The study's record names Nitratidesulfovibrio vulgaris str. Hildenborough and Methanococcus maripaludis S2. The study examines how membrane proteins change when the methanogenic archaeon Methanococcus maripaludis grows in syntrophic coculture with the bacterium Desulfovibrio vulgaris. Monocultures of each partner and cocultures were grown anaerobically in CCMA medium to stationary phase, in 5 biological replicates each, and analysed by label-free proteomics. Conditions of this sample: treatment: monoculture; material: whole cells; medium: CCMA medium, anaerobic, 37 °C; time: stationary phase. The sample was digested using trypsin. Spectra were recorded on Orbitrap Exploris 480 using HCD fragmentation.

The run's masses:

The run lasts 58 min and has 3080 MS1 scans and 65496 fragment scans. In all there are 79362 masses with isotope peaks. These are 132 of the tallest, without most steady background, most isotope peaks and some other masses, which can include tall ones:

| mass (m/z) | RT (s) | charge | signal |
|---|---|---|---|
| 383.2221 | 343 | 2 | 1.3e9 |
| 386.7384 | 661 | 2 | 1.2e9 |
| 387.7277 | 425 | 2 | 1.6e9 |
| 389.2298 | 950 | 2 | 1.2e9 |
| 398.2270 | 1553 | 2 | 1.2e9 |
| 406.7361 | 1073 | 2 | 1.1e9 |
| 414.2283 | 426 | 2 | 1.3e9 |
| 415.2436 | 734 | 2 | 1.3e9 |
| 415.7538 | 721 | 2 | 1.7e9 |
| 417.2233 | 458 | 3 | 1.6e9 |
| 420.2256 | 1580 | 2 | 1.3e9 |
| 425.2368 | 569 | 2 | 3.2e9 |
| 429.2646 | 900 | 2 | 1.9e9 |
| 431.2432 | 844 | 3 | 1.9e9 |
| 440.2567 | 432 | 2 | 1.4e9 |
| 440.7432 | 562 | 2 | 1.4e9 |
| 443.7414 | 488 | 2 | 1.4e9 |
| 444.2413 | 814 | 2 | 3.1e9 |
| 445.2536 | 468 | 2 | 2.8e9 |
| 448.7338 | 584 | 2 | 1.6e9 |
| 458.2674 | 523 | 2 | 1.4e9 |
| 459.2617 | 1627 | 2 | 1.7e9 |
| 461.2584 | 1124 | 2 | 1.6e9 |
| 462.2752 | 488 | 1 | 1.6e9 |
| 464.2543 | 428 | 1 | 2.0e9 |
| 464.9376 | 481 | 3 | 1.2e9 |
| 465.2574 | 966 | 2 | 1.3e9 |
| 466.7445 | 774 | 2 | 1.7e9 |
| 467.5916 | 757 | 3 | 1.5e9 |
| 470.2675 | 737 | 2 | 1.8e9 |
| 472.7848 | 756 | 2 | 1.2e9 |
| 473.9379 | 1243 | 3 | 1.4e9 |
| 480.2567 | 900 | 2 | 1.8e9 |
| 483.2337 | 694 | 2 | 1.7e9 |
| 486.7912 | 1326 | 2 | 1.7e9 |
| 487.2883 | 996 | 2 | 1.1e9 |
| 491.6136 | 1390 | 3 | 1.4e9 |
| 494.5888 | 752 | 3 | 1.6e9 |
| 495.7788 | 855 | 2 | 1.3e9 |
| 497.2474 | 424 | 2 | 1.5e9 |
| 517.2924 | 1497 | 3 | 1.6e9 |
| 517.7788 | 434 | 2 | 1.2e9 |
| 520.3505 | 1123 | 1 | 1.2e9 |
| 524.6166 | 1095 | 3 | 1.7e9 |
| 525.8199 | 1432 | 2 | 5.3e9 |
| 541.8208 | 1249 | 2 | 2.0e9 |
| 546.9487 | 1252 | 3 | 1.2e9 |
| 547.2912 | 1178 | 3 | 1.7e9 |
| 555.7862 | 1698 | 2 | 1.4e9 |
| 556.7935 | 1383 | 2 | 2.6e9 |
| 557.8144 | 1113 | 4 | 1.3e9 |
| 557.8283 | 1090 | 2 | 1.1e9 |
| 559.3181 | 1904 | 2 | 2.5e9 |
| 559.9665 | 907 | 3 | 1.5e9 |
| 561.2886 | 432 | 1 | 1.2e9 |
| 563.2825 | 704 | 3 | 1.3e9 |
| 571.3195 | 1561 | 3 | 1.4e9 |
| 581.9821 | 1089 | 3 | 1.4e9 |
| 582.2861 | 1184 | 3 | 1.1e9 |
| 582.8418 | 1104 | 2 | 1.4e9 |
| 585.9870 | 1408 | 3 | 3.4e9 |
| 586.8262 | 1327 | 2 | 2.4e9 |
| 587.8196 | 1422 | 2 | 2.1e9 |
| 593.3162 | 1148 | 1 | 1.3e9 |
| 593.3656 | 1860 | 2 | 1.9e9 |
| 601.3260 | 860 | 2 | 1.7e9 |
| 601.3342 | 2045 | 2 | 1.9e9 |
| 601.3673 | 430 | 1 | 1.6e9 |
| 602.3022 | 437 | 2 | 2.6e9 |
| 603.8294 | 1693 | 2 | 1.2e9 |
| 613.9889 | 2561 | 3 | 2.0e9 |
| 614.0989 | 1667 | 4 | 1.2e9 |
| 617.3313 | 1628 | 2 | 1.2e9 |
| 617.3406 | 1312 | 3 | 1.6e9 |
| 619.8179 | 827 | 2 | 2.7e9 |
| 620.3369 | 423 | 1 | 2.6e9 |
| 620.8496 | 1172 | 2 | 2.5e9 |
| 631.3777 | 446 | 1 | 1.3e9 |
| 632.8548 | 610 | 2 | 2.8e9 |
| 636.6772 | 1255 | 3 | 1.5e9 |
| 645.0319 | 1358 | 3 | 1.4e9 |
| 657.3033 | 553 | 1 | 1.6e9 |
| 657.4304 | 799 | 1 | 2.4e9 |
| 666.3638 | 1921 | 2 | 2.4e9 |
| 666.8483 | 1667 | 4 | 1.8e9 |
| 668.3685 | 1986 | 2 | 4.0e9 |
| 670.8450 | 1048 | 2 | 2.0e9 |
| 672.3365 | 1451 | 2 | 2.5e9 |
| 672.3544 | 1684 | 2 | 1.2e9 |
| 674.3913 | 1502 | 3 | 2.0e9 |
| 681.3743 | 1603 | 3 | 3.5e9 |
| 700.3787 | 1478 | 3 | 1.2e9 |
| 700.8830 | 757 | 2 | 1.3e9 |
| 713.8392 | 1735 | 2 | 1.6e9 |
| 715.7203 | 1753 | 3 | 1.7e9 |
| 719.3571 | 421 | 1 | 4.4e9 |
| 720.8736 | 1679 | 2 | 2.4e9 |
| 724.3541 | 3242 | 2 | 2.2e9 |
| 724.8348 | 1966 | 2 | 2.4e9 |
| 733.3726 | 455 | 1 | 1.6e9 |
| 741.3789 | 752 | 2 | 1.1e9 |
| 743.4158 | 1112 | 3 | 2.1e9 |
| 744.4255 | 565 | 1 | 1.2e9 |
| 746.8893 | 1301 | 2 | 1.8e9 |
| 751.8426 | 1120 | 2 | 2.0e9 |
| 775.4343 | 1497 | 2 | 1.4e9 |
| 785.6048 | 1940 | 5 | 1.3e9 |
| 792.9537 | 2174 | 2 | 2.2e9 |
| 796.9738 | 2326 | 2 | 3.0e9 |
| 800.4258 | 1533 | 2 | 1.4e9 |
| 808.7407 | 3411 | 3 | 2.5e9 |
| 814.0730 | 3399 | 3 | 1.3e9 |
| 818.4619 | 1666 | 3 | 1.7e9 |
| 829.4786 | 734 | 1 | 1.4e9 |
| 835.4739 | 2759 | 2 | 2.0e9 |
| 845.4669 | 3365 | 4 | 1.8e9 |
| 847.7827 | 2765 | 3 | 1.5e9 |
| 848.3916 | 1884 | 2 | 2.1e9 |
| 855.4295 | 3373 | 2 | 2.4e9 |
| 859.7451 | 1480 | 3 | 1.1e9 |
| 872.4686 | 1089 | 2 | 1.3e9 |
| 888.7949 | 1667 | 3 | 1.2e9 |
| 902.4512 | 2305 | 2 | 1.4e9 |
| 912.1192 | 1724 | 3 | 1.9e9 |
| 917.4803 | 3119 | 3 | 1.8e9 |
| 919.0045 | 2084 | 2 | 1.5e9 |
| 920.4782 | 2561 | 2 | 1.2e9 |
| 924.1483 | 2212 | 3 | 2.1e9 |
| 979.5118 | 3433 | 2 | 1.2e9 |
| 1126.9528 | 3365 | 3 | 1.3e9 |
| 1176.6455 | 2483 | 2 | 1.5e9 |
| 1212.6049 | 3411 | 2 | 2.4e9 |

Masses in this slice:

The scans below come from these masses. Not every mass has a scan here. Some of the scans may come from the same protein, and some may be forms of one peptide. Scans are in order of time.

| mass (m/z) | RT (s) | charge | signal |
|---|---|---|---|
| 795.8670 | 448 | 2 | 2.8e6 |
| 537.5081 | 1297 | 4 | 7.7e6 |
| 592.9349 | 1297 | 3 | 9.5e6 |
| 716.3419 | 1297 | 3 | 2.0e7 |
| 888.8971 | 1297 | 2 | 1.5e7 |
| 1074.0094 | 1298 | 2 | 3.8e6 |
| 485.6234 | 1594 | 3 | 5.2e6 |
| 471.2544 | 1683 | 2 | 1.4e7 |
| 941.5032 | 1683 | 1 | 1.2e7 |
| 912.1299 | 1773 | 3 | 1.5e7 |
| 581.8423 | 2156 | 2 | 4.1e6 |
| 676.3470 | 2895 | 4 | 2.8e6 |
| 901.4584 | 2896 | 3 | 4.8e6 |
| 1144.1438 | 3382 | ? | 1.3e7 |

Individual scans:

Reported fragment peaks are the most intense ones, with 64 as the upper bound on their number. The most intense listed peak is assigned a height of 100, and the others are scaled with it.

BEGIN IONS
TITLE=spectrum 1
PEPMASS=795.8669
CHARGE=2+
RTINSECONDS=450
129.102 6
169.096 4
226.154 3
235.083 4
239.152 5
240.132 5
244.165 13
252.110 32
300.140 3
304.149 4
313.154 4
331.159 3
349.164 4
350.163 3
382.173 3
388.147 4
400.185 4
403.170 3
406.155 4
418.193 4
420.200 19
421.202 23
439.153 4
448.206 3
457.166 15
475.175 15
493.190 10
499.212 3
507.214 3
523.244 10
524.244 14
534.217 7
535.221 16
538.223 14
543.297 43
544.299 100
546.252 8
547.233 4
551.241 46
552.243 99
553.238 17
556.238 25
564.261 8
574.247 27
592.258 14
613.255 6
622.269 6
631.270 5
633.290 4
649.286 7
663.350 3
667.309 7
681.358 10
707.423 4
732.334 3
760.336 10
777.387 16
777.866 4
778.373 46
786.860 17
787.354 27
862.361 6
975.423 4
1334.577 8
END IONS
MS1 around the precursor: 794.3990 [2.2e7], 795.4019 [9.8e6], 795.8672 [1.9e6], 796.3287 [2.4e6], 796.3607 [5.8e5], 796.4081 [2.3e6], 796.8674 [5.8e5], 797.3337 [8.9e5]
Ions assigned: 129.10 = y1-H2O; 239.15 = b2-H2O; 240.13 = b2-NH3; 592.26 = b10-H2O++; 633.29 = y5; 649.29 = b11-H2O++; 786.86 = parent-H2O++; 787.35 = parent-NH3++; 862.36 = y7; 975.42 = y8; 1334.58 = y11
Sequences that fit: {"QKTEELNDNENEK": 0.90}

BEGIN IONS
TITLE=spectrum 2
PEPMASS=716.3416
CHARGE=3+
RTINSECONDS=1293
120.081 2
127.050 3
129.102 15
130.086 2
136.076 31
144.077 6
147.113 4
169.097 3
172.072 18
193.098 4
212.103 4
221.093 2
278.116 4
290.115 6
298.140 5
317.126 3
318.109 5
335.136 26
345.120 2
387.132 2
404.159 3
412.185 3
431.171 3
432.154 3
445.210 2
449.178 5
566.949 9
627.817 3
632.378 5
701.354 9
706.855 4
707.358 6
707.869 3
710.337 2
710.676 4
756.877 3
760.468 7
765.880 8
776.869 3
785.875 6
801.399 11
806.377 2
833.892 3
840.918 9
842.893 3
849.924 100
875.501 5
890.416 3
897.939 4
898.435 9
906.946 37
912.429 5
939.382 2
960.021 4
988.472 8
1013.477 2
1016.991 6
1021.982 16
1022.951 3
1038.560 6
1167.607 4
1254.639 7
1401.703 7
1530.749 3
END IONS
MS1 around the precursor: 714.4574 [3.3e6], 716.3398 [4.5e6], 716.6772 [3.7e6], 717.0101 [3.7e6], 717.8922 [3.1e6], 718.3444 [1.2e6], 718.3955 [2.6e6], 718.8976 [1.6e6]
Ions assigned: 120.08 = immonium F; 129.10 = y1-H2O; 130.09 = y1-NH3; 136.08 = immonium Y; 144.08 = a2; 147.11 = y1; 169.10 = int PA; 172.07 = b2; 193.10 = int GY-CO; 212.10 = int NP; 221.09 = int GY; 278.12 = int YN; 298.14 = int PAE; 317.13 = b3-H2O; 318.11 = b3-NH3; 335.14 = b3; 412.19 = int NPAE; 431.17 = b4-H2O; 432.15 = b4-NH3; 445.21 = int PAEF; 449.18 = b4; 627.82 = y10++; 632.38 = y5; 701.35 = y11++; 710.34 = parent-H2O+++; 710.68 = parent-NH3+++; 756.88 = y12-H2O++; 760.47 = y6; 765.88 = y12++; 801.40 = y13++; 840.92 = y14-H2O++; 849.92 = y14++; 875.50 = y7; 897.94 = y15-H2O++; 898.44 = y15-NH3++; 906.95 = y15++; 988.47 = y16++; 1016.99 = y17++; 1038.56 = y8; 1167.61 = y9; 1254.64 = y10; 1401.70 = y11; 1530.75 = y12
Sequences that fit: {"NGYNPAEFSEYDKSRLEK": 0.99}

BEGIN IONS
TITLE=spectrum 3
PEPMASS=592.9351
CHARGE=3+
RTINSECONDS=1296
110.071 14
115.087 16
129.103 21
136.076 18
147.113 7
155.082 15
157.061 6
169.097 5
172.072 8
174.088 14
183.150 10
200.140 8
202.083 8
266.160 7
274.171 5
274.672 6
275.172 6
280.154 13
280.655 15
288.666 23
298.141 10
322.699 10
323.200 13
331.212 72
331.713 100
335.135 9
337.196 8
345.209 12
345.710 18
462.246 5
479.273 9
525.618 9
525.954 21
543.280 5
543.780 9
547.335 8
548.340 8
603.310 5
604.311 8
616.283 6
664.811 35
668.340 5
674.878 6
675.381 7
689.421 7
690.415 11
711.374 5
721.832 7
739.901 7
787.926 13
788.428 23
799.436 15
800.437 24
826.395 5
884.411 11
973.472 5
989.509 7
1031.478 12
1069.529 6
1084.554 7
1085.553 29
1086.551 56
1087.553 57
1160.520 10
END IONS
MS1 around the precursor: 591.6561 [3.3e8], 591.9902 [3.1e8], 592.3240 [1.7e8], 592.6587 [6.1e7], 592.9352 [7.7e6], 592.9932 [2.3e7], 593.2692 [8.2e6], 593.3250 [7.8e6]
Compared with scan 2, this peptide measures about 370.22 Da lighter. The peaks in common include that scan's b2 and b3. Shifted by that mass, divided by the ion's charge: that scan's y8 to 668.34 (y5 here), y10 to 884.41 (y7 here), y11 to 1031.48 (y8 here), y12 to 1160.52 (y9 here), y13++ to 616.28 (y10++ here).
Ions assigned: 136.08 = immonium Y; 172.07 = b2; 335.14 = b3; 616.28 = y10++; 664.81 = y11++; 668.34 = y5; 721.83 = y12++; 884.41 = y7; 1031.48 = y8; 1160.52 = y9
Sequences that fit: {"NGYNPAEFSEYDKSR": 0.90}

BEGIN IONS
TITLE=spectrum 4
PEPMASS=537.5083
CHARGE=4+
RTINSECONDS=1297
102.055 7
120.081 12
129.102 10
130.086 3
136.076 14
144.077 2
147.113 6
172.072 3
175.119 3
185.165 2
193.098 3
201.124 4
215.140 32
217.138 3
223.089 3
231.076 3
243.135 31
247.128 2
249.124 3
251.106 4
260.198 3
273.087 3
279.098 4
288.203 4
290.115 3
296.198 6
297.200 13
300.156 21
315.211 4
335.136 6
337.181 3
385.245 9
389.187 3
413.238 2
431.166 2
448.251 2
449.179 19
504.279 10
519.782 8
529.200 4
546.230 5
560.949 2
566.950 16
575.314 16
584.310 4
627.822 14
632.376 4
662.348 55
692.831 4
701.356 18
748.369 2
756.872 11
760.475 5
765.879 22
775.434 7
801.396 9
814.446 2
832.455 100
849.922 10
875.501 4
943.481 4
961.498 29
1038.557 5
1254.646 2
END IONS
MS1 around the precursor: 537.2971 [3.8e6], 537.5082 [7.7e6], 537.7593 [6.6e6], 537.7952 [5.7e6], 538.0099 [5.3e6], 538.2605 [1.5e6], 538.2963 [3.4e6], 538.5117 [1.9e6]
The same neutral mass as scan 2, in a different charge state and at about the same time. Shared peaks include scan 2's y7, y8, y10, y10++, y11++, y12++, y13++ and y14++.
Ions assigned: 102.06 = immonium E; 120.08 = immonium F; 129.10 = y1-H2O; 130.09 = y1-NH3; 136.08 = immonium Y; 144.08 = a2; 147.11 = y1; 172.07 = b2; 335.14 = b3; 431.17 = b4-H2O; 449.18 = b4; 519.78 = y8++; 529.20 = b5-NH3; 546.23 = b5; 566.95 = y14+++; 584.31 = y9++; 627.82 = y10++; 632.38 = y5; 701.36 = y11++; 756.87 = y12-H2O++; 760.48 = y6; 765.88 = y12++; 801.40 = y13++; 849.92 = y14++; 875.50 = y7; 1038.56 = y8; 1254.65 = y10
Sequences that fit: {"NGYNPAEFSEYDKSRLEK": 0.99}
Likely also present: IEGLSASEIR/2 at m/z 537.80, with 175.12 = y1; 243.14 = b2; 288.20 = y2; 300.16 = b3; 413.24 = b4; 504.28 = y4; 575.31 = y5; 662.35 = y6; 775.43 = y7; 832.46 = y8; 961.50 = y9

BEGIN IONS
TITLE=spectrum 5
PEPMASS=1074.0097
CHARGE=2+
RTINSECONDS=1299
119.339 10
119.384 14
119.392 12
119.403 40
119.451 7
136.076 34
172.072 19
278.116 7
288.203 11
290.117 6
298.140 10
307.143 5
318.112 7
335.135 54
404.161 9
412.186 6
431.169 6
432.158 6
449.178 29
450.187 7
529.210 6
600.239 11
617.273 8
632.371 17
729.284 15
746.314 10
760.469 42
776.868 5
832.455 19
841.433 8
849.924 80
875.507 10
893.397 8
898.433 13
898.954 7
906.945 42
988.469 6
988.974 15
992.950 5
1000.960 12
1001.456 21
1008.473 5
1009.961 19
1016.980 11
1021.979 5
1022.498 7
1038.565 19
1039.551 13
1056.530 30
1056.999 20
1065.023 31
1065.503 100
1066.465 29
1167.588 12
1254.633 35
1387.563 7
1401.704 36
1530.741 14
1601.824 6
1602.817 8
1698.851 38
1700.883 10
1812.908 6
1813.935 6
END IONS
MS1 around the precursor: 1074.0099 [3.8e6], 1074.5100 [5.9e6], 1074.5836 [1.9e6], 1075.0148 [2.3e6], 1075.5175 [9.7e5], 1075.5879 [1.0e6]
Same neutral mass as scan 4, in a different charge state and at about the same time. Shared peaks include scan 4's b3, b4, y5, y6, y7, y8, y10 and y14++.
Ions assigned: 136.08 = immonium Y; 172.07 = b2; 278.12 = int YN; 298.14 = int PAE; 307.14 = a3; 318.11 = b3-NH3; 335.14 = b3; 412.19 = int NPAE; 431.17 = b4-H2O; 432.16 = b4-NH3; 449.18 = b4; 529.21 = b5-NH3; 600.24 = b6-NH3; 617.27 = b6; 632.37 = y5; 729.28 = b7-NH3; 746.31 = b7; 760.47 = y6; 849.92 = y14++; 875.51 = y7; 893.40 = b8; 898.43 = y15-NH3++; 906.95 = y15++; 988.47 = y16++; 1000.96 = b17++; 1001.46 = b17++ M+1; 1008.47 = y17-NH3++; 1016.98 = y17++; 1038.57 = y8; 1065.50 = parent-NH3++; 1167.59 = y9; 1254.63 = y10; 1387.56 = b12; 1401.70 = y11; 1530.74 = y12; 1698.85 = y14; 1812.91 = y15
Sequences that fit: {"NGYNPAEFSEYDKSRLEK": 0.99}

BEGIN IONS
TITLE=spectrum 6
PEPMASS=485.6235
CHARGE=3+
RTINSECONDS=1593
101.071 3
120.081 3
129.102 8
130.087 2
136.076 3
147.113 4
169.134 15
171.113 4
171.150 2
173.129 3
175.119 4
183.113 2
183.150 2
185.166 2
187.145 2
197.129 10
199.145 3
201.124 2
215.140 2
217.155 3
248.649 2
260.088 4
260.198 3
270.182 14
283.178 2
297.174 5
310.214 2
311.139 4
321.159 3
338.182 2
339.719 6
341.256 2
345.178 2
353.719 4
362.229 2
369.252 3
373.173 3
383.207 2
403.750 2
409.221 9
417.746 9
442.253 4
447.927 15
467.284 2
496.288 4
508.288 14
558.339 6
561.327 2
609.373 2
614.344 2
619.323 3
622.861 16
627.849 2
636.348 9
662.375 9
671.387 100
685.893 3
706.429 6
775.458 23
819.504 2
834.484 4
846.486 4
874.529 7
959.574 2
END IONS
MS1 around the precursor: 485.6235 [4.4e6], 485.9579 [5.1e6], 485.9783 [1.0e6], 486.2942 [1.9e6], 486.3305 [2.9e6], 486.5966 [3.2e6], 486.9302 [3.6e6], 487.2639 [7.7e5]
Ions assigned: 101.07 = immonium Q; 136.08 = immonium Y; 171.11 = int VA; 175.12 = y1; 183.15 = a2; 248.65 = b4++; 321.16 = y2-NH3; 338.18 = y2; 353.72 = b6++; 383.21 = int PER; 409.22 = y3; 447.93 = y11+++; 496.29 = b4; 508.29 = y4; 558.34 = y9++; 609.37 = b5; 614.34 = y10-NH3++; 619.32 = y5-NH3; 622.86 = y10++; 636.35 = y5; 662.38 = y11-H2O++; 671.39 = y11++; 706.43 = b6; 819.50 = b7; 846.49 = y7; 959.57 = y8
Sequences that fit: {"IPERLPLQVAYR": 0.99}

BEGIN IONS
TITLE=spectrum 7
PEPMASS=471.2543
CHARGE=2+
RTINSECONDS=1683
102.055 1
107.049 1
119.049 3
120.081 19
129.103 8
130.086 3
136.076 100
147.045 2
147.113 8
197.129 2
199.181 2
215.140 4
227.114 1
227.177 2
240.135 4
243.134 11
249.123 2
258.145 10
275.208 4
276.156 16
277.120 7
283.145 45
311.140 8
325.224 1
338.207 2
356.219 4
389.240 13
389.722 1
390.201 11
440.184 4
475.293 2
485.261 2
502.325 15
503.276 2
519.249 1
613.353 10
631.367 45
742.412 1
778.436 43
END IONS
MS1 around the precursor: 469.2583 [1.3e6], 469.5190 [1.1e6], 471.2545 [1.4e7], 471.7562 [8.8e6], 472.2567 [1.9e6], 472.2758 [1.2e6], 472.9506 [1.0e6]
Ions assigned: 102.06 = immonium E; 120.08 = immonium F; 129.10 = y1-H2O; 130.09 = y1-NH3; 136.08 = immonium Y; 147.11 = y1; 199.18 = int LI-CO; 215.14 = int EL-CO; 227.18 = int LI; 243.13 = int EL; 249.12 = int FE-CO; 258.15 = y2-H2O; 276.16 = y2; 277.12 = int FE; 283.15 = a2; 311.14 = b2; 338.21 = int ELI-H2O; 356.22 = int ELI; 389.24 = y3; 389.72 = y6++; 390.20 = int FEL; 440.18 = b3; 485.26 = int ELIE; 502.33 = y4; 613.35 = y5-H2O; 631.37 = y5; 778.44 = y6
Sequences that fit: {"YFELIEK": 0.99}

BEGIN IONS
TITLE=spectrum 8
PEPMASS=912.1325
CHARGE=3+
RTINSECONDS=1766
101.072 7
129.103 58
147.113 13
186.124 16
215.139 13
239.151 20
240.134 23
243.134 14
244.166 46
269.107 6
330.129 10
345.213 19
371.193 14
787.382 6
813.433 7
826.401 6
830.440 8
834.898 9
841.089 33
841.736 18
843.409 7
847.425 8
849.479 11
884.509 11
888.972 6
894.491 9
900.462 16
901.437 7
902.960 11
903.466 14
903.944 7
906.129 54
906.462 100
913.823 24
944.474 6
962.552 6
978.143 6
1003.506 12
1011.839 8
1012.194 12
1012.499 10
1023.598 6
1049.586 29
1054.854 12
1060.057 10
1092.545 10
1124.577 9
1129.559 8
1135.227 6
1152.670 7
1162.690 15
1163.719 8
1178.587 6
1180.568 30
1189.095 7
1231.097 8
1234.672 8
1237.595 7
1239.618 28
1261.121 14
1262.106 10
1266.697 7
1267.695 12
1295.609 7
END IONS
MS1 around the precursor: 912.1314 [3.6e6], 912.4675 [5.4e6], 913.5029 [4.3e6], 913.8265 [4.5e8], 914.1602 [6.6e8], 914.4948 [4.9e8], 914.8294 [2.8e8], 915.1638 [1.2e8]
Ions assigned: 101.07 = a1; 129.10 = y1-H2O; 147.11 = y1; 215.14 = int EL-CO; 239.15 = b2-H2O; 240.13 = b2-NH3; 243.13 = int EL; 244.17 = y2; 345.21 = y3; 826.40 = b7-NH3; 834.90 = b14-NH3++; 843.41 = b7; 849.48 = y7; 888.97 = y15++; 906.13 = parent-H2O+++; 906.46 = parent-NH3+++; 962.55 = y8; 1003.51 = y17++; 1049.59 = y9; 1060.06 = y18++; 1124.58 = y19++; 1162.69 = y10; 1180.57 = y20-NH3++; 1189.10 = y20++; 1231.10 = y21-NH3++; 1237.60 = b21-NH3++; 1239.62 = y21++
Sequences that fit: {"QKTEELNDNENEKISLYELVTPK": 0.99}

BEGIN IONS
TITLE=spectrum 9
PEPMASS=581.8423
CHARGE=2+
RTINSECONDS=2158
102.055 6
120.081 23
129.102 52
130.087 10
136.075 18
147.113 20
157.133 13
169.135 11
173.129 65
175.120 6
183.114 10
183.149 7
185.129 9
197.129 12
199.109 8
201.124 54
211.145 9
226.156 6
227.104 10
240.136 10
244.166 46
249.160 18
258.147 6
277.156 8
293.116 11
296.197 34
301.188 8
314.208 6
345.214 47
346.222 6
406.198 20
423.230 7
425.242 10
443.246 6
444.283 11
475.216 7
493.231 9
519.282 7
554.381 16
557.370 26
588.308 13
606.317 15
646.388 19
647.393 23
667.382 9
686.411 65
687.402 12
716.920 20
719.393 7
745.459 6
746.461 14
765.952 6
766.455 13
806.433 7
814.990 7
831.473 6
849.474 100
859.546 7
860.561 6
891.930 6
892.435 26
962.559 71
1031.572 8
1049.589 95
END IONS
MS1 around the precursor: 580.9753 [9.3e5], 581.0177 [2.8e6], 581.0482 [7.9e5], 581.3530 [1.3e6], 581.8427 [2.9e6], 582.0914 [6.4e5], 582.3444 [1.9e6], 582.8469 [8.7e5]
Compared with scan 8, this peptide measures about 1571.71 Da lighter. Recurring here: that scan's y1, y2, y3, y7, y8 and y9.
Ions assigned: 102.06 = immonium E; 129.10 = y1-H2O; 130.09 = y1-NH3; 136.08 = immonium Y; 147.11 = y1; 173.13 = a2; 183.11 = b2-H2O; 199.11 = int TP; 201.12 = b2; 226.16 = y2-H2O; 244.17 = y2; 249.16 = int LY-CO; 277.16 = int LY; 293.12 = int YE; 296.20 = b3-H2O; 314.21 = b3; 345.21 = y3; 406.20 = int LYE; 425.24 = y7++; 444.28 = y4; 493.23 = int SLYE; 519.28 = int LYEL; 557.37 = y5; 588.31 = b5-H2O; 606.32 = b5; 686.41 = y6; 719.39 = b6; 849.47 = y7; 962.56 = y8; 1031.57 = y9-H2O; 1049.59 = y9
Sequences that fit: {"ISLYELVTPK": 0.99}

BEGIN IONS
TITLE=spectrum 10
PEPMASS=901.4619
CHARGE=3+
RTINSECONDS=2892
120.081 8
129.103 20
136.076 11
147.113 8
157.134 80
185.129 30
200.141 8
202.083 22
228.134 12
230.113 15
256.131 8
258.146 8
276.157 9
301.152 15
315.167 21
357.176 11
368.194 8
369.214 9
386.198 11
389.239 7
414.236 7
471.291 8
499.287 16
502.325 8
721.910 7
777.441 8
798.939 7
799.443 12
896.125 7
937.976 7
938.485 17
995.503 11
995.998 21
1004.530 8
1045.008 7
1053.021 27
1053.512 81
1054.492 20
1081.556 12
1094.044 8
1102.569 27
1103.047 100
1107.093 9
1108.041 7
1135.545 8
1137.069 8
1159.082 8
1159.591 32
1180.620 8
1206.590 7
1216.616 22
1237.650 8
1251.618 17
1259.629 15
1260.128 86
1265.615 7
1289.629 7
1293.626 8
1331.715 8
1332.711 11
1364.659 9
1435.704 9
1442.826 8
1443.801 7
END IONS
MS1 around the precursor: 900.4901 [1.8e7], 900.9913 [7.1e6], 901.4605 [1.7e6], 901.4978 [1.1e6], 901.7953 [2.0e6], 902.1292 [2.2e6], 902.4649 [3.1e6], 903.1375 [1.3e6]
Against scan 7, the neutral mass is about 1760.87 Da heavier. The peaks in common include scan 7's y1, y2, y3 and y4.
Ions assigned: 120.08 = immonium F; 129.10 = y1-H2O; 136.08 = immonium Y; 147.11 = y1; 157.13 = a2; 185.13 = b2; 258.15 = y2-H2O; 276.16 = y2; 315.17 = int ISN; 368.19 = b4-H2O; 386.20 = b4; 389.24 = y3; 414.24 = int SNLV; 471.29 = a5; 499.29 = b5; 502.33 = y4; 798.94 = y12++; 799.44 = y12++ M+1; 937.98 = y14++; 995.50 = y15++; 996.00 = y15++ M+1; 1053.02 = y16++; 1094.04 = y17-NH3++; 1159.08 = y18++; 1259.63 = y20++
Sequences that fit: {"AISNLVDDYDELERKYFELIEK": 0.99}

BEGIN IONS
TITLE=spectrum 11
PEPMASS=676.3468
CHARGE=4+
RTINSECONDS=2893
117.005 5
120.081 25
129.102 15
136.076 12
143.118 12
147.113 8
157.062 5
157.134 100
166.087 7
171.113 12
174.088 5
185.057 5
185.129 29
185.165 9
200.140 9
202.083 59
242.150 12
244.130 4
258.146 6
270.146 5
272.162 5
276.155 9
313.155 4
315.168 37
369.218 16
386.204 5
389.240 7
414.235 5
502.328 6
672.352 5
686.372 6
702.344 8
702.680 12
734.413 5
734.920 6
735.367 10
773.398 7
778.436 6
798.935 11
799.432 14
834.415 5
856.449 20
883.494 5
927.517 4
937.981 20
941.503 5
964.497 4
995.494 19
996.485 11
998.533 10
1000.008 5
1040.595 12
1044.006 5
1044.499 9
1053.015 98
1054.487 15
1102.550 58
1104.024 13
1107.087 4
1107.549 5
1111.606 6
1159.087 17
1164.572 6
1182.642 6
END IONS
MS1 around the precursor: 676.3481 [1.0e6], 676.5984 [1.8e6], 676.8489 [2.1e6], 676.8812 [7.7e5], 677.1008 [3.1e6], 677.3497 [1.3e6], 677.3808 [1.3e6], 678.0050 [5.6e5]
Same neutral mass as scan 10, in a different charge state and at about the same time. Recurring here: that scan's y2, y3, y4, y12++, y14++, y15++, y16++ and y18++.
Ions assigned: 120.08 = immonium F; 129.10 = y1-H2O; 136.08 = immonium Y; 147.11 = y1; 157.13 = a2; 174.09 = int SN-CO; 185.13 = b2; 202.08 = int SN; 258.15 = y2-H2O; 272.16 = b3; 276.16 = y2; 315.17 = int ISN; 386.20 = b4; 389.24 = y3; 414.24 = int SNLV; 502.33 = y4; 702.34 = y16+++; 702.68 = y16+++ M+1; 734.41 = y11++; 734.92 = y11++ M+1; 735.37 = y17+++; 778.44 = y6; 798.94 = y12++; 799.43 = y12++ M+1; 856.45 = y13++; 937.98 = y14++; 941.50 = y7; 995.49 = y15++; 1044.01 = y16-H2O++; 1044.50 = y16-NH3++; 1053.02 = y16++; 1102.55 = y17++; 1159.09 = y18++
Sequences that fit: {"AISNLVDDYDELERKYFELIEK": 0.99}

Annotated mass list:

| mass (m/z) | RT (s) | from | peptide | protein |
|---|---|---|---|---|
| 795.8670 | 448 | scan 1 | QKTEELNDNENEK | lysS |
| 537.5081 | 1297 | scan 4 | NGYNPAEFSEYDKSRLEK | lysS |
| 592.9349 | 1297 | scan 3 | NGYNPAEFSEYDKSR | lysS |
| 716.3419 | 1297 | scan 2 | NGYNPAEFSEYDKSRLEK | lysS |
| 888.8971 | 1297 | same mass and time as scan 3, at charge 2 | NGYNPAEFSEYDKSR | lysS |
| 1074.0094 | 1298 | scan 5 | NGYNPAEFSEYDKSRLEK | lysS |
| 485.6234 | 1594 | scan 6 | IPERLPLQVAYR | lysS |
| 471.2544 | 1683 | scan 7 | YFELIEK | lysS |
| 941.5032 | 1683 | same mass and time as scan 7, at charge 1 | YFELIEK | lysS |
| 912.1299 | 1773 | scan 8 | QKTEELNDNENEKISLYELVTPK | lysS |
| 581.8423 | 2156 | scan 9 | ISLYELVTPK | lysS |
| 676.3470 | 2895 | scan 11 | AISNLVDDYDELERKYFELIEK | lysS |
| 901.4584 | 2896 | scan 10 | AISNLVDDYDELERKYFELIEK | lysS |
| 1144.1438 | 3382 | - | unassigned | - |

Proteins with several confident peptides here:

- Scans 1, 2, 3, 4, 5, 6, 7, 8, 9, 10 and 11: 8 peptides of Lysine--tRNA ligase (lysS, P0CW67). These scans cover residues 320-376 and 405-422 of its 533 residues.